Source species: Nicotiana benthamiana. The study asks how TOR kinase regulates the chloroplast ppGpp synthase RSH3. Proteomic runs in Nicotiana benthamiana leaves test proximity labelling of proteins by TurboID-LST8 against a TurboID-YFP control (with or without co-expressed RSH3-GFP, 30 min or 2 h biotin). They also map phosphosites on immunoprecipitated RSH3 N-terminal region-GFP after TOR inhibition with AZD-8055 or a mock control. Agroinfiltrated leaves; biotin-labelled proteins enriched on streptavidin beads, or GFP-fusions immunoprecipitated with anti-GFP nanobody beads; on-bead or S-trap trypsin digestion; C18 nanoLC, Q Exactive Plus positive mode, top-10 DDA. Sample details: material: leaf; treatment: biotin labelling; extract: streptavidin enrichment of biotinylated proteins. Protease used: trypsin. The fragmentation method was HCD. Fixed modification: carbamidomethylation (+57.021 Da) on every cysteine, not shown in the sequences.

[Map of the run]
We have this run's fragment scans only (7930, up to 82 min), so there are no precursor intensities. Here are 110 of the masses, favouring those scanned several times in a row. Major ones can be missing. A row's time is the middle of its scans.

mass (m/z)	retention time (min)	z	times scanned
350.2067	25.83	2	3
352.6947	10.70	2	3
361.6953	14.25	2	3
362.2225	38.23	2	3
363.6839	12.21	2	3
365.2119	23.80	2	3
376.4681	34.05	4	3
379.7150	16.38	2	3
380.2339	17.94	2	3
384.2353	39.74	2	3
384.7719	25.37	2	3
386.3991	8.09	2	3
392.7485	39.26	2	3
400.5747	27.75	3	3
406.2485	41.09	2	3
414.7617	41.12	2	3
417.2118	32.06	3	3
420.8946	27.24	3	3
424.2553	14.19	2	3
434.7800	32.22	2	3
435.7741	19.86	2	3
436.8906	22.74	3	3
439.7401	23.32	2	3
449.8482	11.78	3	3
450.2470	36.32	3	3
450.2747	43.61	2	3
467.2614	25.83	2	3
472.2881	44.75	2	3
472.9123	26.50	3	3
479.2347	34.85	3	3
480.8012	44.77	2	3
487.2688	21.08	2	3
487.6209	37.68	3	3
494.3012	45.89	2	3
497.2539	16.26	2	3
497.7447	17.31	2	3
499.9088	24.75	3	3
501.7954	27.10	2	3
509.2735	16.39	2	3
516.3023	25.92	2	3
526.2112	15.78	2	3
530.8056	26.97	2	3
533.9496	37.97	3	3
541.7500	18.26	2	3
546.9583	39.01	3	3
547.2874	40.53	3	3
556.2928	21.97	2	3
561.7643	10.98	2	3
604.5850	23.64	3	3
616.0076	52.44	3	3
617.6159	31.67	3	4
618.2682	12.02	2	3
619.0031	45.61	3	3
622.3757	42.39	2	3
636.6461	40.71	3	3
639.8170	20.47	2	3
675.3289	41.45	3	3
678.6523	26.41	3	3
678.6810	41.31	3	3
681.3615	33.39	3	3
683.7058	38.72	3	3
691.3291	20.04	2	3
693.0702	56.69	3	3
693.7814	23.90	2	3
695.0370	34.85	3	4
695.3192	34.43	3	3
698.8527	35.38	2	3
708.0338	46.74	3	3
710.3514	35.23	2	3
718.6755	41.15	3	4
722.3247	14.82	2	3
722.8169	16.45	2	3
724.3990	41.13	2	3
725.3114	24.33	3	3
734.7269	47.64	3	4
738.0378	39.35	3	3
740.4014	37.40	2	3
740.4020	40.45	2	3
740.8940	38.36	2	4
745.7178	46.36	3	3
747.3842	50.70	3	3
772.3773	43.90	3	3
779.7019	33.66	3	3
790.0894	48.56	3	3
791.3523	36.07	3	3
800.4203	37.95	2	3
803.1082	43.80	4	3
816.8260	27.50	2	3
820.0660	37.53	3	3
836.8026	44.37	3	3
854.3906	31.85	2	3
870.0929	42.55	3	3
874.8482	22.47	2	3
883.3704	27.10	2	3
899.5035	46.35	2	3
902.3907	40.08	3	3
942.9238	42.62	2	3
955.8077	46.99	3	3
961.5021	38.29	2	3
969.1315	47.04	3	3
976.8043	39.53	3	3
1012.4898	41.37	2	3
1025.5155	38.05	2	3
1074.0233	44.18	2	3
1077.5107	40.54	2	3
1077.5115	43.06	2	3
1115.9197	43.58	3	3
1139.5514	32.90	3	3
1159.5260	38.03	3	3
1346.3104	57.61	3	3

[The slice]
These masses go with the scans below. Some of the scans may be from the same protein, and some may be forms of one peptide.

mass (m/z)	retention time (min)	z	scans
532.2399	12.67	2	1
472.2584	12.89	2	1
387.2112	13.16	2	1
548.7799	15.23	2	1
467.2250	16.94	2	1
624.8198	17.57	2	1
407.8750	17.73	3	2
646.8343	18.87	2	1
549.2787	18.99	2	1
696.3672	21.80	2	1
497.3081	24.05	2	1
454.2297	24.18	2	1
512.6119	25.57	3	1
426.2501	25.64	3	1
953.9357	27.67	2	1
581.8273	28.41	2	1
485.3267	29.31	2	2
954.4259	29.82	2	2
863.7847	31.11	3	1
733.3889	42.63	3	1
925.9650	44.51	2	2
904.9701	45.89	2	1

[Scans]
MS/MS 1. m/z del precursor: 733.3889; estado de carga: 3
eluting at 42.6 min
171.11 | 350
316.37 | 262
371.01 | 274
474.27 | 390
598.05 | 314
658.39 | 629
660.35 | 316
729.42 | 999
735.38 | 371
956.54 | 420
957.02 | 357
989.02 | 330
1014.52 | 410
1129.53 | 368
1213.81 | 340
Peak assignments: 474.27 is y4, 658.39 is y6 +AL, 729.42 is y7 +A, 956.54 is y9 +NL, 957.02 is y17²⁺, 1014.52 is y18²⁺ +D, 171.11 is b2 +AV, 660.35 is b6, 1129.53 is b10, 735.38 is b13²⁺ +INL
Proposed peptides: {"AVDFARPQDEINLAALAIDR": "probable, 90%"}

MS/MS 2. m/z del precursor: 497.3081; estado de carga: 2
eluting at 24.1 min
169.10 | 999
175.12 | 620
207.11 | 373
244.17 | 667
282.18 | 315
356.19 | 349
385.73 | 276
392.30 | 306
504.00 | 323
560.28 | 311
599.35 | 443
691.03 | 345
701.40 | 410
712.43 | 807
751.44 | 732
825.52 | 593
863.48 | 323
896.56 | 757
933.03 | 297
Peak assignments: 244.17 is y2 +PK, 599.35 is y5 +QNL, 712.43 is y6 +I, 825.52 is y7 +I, 896.56 is y8 +A, 169.10 is b2 +PA, 282.18 is b3 +I, 356.19 is internal IQN
Proposed peptides: {"PAIIQNLPK": "secure, 99%"}

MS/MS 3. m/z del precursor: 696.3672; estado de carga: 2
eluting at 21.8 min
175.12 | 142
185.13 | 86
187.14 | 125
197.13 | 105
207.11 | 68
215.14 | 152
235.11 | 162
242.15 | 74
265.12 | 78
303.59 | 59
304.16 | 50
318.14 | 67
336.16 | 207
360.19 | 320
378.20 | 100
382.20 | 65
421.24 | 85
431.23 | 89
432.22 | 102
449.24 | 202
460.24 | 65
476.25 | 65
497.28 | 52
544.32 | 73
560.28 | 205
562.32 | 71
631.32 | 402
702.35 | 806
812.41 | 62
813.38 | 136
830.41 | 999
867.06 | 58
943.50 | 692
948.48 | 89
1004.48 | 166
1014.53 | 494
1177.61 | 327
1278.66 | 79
Peak assignments: 175.12 is y1 +R, 304.16 is y2 +E, 432.22 is y3 +Q, 560.28 is y4 +Q, 631.32 is y5 +A, 702.35 is y6 +A, 830.41 is y7 +Q, 943.50 is y8 +L, 1014.53 is y9 +A, 1278.66 is y11 +TY, 215.14 is b2 +LT, 378.20 is b3 +Y, 449.24 is b4 +A, 562.32 is b5 +L, 812.41 is y7-H2O, 813.38 is y7-NH3, 197.13 is b2-H2O, 360.19 is b3-H2O, 431.23 is b4-H2O, 544.32 is b5-H2O, 187.14 is a2, 421.24 is a4, 185.13 is internal AL, 207.11 is internal YA-CO, 235.11 is internal YA, 242.15 is internal LQ, 265.12 is internal TY, 318.14 is internal TYA-H2O, 336.16 is internal TYA
Proposed peptides: {"LTYALQAAQQER": "secure, 99%"}

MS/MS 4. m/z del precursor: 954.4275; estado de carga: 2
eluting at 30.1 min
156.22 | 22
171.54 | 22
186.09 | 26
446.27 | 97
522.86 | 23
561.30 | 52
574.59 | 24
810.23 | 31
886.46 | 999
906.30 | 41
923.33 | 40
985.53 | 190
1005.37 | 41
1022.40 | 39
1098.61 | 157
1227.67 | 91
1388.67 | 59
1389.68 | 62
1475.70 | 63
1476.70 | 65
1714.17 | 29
Peak assignments: -
Proposed peptides: no peptide assigned

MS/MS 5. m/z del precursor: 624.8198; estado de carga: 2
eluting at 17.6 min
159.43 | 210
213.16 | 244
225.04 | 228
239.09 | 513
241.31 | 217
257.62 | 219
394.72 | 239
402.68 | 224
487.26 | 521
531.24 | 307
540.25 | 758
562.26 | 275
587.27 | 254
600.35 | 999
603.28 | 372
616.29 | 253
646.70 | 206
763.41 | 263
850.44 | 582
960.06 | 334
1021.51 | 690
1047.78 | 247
Peak assignments: 487.26 is y4, 600.35 is y5 +I, 763.41 is y6 +Y, 850.44 is y7 +S, 1021.51 is y9 +GN
Proposed peptides: {"LNGNSYITNPR": "secure, 99%"}

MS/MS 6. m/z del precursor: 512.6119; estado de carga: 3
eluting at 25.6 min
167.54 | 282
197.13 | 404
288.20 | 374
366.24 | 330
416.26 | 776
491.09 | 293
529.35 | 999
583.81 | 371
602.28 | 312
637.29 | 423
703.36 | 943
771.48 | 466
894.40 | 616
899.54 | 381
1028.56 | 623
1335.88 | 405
Peak assignments: 288.20 is y2 +LR, 416.26 is y3 +Q, 529.35 is y4 +I, 771.48 is y6 +EI, 899.54 is y7 +Q, 1028.56 is y8 +E, 637.29 is b5, 894.40 is b7 +QE, 703.36 is y11-NH3²⁺
Proposed peptides: {"IQEHEQEIIQLR": "secure, 99%"}

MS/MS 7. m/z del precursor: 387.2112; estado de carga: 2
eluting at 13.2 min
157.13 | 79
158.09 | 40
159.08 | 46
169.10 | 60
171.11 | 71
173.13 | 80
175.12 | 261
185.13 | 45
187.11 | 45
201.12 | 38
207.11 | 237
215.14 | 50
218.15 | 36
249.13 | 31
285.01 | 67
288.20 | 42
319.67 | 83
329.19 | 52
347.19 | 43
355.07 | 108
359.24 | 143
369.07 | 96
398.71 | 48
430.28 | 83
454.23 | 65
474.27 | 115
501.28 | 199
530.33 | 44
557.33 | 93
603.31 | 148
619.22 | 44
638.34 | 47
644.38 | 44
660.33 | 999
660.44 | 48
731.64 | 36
Peak assignments: 175.12 is y1 +R, 288.20 is y2 +L, 474.27 is y4 +GE, 603.31 is y5 +E, 171.11 is b2 +AV, 158.09 is y1-NH3
Proposed peptides: {"AVEGELR": "outside chance, 30%", "LGAEDLR": "outside chance, 25%", "another sequence or form": "uncertain, 45%"}
Another sequence also explains some of the peaks.

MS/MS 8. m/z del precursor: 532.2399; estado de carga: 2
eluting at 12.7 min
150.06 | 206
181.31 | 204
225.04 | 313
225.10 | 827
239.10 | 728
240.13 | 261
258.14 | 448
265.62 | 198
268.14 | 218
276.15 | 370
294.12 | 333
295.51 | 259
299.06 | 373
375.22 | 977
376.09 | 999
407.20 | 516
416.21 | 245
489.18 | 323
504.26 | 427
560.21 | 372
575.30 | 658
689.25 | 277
Peak assignments: 375.22 is y3 +DLK, 504.26 is y4 +E, 575.30 is y5 +A, 489.18 is b4, 560.21 is b5 +A, 689.25 is b6 +E
Proposed peptides: {"VDCNAEDLK": "outside chance, 35%", "another sequence or form": "favoured, 65%"}

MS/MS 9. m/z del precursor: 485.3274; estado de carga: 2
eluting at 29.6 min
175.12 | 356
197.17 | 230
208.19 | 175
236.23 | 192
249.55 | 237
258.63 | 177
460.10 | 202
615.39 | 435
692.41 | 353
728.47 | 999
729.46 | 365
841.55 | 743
Peak assignments: 175.12 is y1 +R, 615.39 is y5, 728.47 is y6 +L, 841.55 is y7 +I
Proposed peptides: {"KILIDLVR": "probable, 90%"}

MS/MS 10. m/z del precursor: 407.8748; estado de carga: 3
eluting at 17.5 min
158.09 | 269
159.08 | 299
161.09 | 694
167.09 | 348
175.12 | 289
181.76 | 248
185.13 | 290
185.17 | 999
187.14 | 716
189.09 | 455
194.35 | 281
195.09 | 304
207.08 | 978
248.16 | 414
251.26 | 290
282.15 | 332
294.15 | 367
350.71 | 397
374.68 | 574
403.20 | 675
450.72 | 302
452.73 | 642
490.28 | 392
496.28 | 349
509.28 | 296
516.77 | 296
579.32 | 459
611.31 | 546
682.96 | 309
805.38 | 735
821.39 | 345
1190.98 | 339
Peak assignments: -
Proposed peptides: no confident match

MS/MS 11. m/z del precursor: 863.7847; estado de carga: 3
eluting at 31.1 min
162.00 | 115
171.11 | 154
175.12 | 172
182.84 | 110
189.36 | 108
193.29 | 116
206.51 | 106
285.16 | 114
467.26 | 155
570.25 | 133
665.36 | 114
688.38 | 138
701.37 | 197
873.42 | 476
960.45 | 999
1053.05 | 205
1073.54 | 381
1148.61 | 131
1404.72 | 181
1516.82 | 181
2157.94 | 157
Peak assignments: 175.12 is y1 +R, 701.37 is y6, 873.42 is y8 +GD, 960.45 is y9 +S, 1073.54 is y10 +I, 1053.05 is y19²⁺, 171.11 is b2 +AV, 285.16 is b3 +N, 1516.82 is b14, 467.26 is b5-H2O, 570.25 is internal PNQTE
Proposed peptides: {"AVNTVVLHPNQTELISGDQNGNIR": "probable, 90%"}

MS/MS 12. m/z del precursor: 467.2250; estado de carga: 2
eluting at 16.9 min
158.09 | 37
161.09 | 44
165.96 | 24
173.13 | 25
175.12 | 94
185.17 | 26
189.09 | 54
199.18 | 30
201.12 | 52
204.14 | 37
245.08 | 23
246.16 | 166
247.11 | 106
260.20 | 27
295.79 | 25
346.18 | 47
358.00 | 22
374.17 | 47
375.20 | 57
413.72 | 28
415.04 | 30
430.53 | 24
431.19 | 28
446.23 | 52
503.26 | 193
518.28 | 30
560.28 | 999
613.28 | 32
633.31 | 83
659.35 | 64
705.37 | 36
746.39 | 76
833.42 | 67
Peak assignments: 175.12 is y1 +R, 446.23 is y4 +PSS, 503.26 is y5 +G, 560.28 is y6 +G, 189.09 is b2 +TS, 374.17 is b4 +QG, 431.19 is b5 +G, 158.09 is y1-NH3, 161.09 is a2
Proposed peptides: {"TSQGGGPSSR": "probable, 95%"}

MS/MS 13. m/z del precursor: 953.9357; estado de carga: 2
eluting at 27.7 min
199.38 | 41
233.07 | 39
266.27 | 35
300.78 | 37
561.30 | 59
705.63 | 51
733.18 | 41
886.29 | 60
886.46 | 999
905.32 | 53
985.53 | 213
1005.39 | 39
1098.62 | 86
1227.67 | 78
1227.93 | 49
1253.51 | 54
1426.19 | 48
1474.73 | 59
Peak assignments: 561.30 is y5, 886.46 is y8 +PEV, 985.53 is y9 +V, 1098.62 is y10 +L, 1227.67 is y11 +E, 1474.73 is y13 +SC, 905.32 is b8-NH3
Proposed peptides: {"ANSCSCELVPEVDTAVR": "probable, 90%"}

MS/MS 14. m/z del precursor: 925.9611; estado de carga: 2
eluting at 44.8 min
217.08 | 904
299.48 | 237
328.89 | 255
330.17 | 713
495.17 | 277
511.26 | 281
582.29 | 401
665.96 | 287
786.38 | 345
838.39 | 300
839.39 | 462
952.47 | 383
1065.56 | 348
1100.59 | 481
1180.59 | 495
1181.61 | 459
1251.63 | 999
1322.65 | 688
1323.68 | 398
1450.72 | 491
Peak assignments: 582.29 is y5, 839.39 is y8 +N(+0.98)AA, 952.47 is y9 +L, 1065.56 is y10 +L, 1180.59 is y11 +D, 1251.63 is y12 +A, 1322.65 is y13 +A, 1450.72 is y15 +GA, 217.08 is b2 +SE, 330.17 is b3 +L, 511.26 is b6-H2O
Proposed peptides: {"SELAGAAADLLN(+0.98)AASQYGK": "probable, 90%"}

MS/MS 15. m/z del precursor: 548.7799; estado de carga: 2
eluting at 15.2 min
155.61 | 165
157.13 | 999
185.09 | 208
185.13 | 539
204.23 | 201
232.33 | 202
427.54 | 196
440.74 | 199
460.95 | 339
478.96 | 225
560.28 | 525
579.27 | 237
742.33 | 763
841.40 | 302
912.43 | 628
Peak assignments: 579.27 is y5, 742.33 is y6 +Y, 841.40 is y7 +V, 912.43 is y8 +A, 185.13 is b2 +AI, 157.13 is a2
Proposed peptides: {"AIAVYSTEDK": "probable, 90%"}

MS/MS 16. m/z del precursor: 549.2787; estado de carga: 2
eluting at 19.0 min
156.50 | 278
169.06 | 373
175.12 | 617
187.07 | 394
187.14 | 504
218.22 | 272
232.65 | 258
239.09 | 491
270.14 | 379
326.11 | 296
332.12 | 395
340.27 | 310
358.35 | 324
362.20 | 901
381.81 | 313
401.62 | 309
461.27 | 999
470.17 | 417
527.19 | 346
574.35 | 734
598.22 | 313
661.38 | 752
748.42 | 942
Peak assignments: 362.20 is y4, 461.27 is y5 +V, 574.35 is y6 +L, 661.38 is y7 +S, 748.42 is y8 +S, 187.07 is b2 +EG, 169.06 is b2-H2O, 332.12 is b3-H2O
Proposed peptides: {"EGYSSLVGSAK": "secure, 99%"}

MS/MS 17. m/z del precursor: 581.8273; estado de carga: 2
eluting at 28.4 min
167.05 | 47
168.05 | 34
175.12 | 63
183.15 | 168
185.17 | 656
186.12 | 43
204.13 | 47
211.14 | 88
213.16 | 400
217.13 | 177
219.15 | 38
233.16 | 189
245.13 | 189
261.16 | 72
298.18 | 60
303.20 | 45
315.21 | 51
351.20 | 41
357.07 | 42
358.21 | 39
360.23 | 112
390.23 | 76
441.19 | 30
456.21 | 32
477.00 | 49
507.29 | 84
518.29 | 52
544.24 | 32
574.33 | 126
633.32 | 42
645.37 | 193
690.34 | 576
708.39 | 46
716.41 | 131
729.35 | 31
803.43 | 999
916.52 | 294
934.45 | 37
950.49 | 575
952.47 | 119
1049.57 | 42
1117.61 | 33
Peak assignments: 204.13 is y2 +GK, 303.20 is y3 +V, 390.23 is y4 +S, 518.29 is y5 +Q, 633.32 is y6 +D, 690.34 is y7 +G, 803.43 is y8 +L, 950.49 is y9 +F, 1049.57 is y10 +V, 213.16 is b2 +LV, 360.23 is b3 +F, 645.37 is b6 +LGD, 186.12 is y2-H2O, 185.17 is a2, 233.16 is internal FL-CO, 261.16 is internal FL
Proposed peptides: {"LVFLGDQSVGK": "secure, 99%"}

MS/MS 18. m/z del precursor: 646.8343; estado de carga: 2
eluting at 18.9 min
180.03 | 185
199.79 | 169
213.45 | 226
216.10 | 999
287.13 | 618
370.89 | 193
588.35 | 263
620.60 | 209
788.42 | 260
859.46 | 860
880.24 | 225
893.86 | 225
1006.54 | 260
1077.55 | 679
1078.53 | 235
Peak assignments: 788.42 is y7, 859.46 is y8 +A, 1006.54 is y9 +F, 1077.55 is y10 +A, 216.10 is b2 +SQ, 287.13 is b3 +A
Proposed peptides: {"SQAFANNINSVK": "probable, 90%"}

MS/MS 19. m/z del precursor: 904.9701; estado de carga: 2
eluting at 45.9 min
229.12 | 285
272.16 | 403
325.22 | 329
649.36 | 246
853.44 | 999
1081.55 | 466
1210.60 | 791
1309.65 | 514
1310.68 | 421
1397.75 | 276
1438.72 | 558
Peak assignments: 853.44 is y7, 1081.55 is y9 +DL, 1210.60 is y10 +Q(+0.98), 1309.65 is y11 +V, 1438.72 is y12 +E, 272.16 is b3 +LGT, 229.12 is internal VE
Proposed peptides: {"LGTVEVQ(+0.98)DLPFFDTVK": "uncertain, 45%", "IGTVEVQ(+0.98)DLPFFDTVK": "uncertain, 45%"}
I/L variants: identical fragment masses.

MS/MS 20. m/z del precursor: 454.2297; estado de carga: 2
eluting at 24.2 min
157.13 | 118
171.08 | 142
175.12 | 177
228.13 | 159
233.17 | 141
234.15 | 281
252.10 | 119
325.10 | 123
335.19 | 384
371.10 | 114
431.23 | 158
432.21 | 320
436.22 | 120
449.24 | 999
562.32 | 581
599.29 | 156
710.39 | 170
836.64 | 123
Peak assignments: 234.15 is y2 +SK, 335.19 is y3 +T, 449.24 is y4 +N, 562.32 is y5 +L, 431.23 is y4-H2O, 432.21 is y4-NH3, 171.08 is a2, 228.13 is internal LN
Proposed peptides: {"(-17.03)-QSFLNTSK": "secure, 99%"}

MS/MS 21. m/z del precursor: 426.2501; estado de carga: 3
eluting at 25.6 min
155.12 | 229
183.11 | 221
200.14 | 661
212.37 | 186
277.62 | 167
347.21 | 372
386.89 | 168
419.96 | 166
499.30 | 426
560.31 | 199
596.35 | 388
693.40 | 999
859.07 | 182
Peak assignments: 499.30 is y4, 596.35 is y5 +P, 693.40 is y6 +P, 347.21 is y6²⁺, 200.14 is a2
Proposed peptides: {"NLLDKPPPLNR": "probable, 90%"}

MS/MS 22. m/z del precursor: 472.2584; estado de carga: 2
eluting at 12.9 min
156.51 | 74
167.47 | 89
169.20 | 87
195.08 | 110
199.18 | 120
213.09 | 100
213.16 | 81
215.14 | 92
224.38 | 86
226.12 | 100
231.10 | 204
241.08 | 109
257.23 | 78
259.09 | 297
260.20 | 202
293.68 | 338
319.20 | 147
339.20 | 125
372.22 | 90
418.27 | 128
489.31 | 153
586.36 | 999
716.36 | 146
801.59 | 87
Peak assignments: 319.20 is y3 +ATK, 418.27 is y4 +V, 489.31 is y5 +A, 586.36 is y6 +P, 293.68 is y6²⁺, 259.09 is b2 +EE, 241.08 is b2-H2O, 231.10 is a2, 339.20 is internal PAVA
Proposed peptides: {"EEVPAVATK": "secure, 99%"}

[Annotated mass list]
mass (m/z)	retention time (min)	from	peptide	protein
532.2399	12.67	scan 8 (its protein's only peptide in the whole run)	VDCNAEDLK (only a guess)	Uncharacterized protein LOC142177127 (A0AC58TWS6), if the peptide is right (rests on one peptide)
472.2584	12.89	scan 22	EEVPAVATK	Protein BOBBER 1 (A0A1S3YGN1)
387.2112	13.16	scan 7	AVEGELR (only a guess)	-
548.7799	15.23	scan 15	AIAVYSTEDK	Superoxide dismutase copper chaperone (A0A1U7VLA2)
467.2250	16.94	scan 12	TSQGGGPSSR	CBS domain-containing protein CBSCBSPB5-like (A0A1U7VX48)
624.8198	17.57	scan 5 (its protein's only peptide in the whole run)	LNGNSYITNPR	Protein disulfide-isomerase 5-3-like (A0A1U7V2M5) (rests on one peptide)
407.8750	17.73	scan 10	unassigned	-
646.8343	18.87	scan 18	SQAFANNINSVK	Phospholipase SGR2 (A0A1U7WL27)
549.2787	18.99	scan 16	EGYSSLVGSAK	Uncharacterized protein LOC104233188 (A0A1U7WY39)
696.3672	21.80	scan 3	LTYALQAAQQER	Uncharacterized protein LOC104232558 isoform X1 (A0A1U7X336)
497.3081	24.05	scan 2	PAIIQNLPK	Receptor-like protein kinase FERONIA (A0A1U7XUC7)
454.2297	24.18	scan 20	(-17.03)-QSFLNTSK	Ras-related protein RABH1b (A0A1U7VXB5)
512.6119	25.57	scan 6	IQEHEQEIIQLR	Uncharacterized protein LOC104232558 isoform X1 (A0A1U7X336)
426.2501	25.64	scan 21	NLLDKPPPLNR	Phosphoinositide phosphatase SAC9 isoform X1 (A0AC58RSZ8)
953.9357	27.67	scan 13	ANSCSCELVPEVDTAVR	Target of rapamycin complex subunit LST8 (A0A1U7VYJ0)
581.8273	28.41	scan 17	LVFLGDQSVGK	Ras-related protein RABH1b (A0A1U7VXB5)
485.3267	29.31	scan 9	KILIDLVR	a variant or close relative of Annexin (A0A1U7W925)
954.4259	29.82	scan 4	unassigned	-
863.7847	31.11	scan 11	AVNTVVLHPNQTELISGDQNGNIR	Target of rapamycin complex subunit LST8 (A0A1U7VYJ0)
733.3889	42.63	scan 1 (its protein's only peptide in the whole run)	AVDFARPQDEINLAALAIDR	Wall-associated receptor kinase-like 14 (A0A1U7XR77) (rests on one peptide)
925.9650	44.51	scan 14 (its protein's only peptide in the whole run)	SELAGAAADLLN(+0.98)AASQYGK	Uncharacterized protein LOC104249841 isoform X1 (A0A1U7YNH8) (rests on one peptide)
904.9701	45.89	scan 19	LGTVEVQ(+0.98)DLPFFDTVK (I or L uncertain)	Glycine cleavage system P protein (A0A1S3Z4R3)

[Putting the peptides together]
- Scans 3 and 6: 2 peptides of Uncharacterized protein LOC104232558 isoform X1 (LOC104232558, A0A1U7X336, Nicotiana sylvestris). These scans cover residues 218-229 and 288-299 of its 758 residues.
- Scans 11 and 13: 2 peptides of Target of rapamycin complex subunit LST8 (LOC104218311, A0A1U7VYJ0, Nicotiana sylvestris). These scans cover residues 122-145 and 151-167 of its 316 residues.
- Scans 17 and 20: 2 peptides of Ras-related protein RABH1b (LOC104217961, A0A1U7VXB5, Nicotiana sylvestris). These scans cover residues 12-22 and 95-102 of its 208 residues.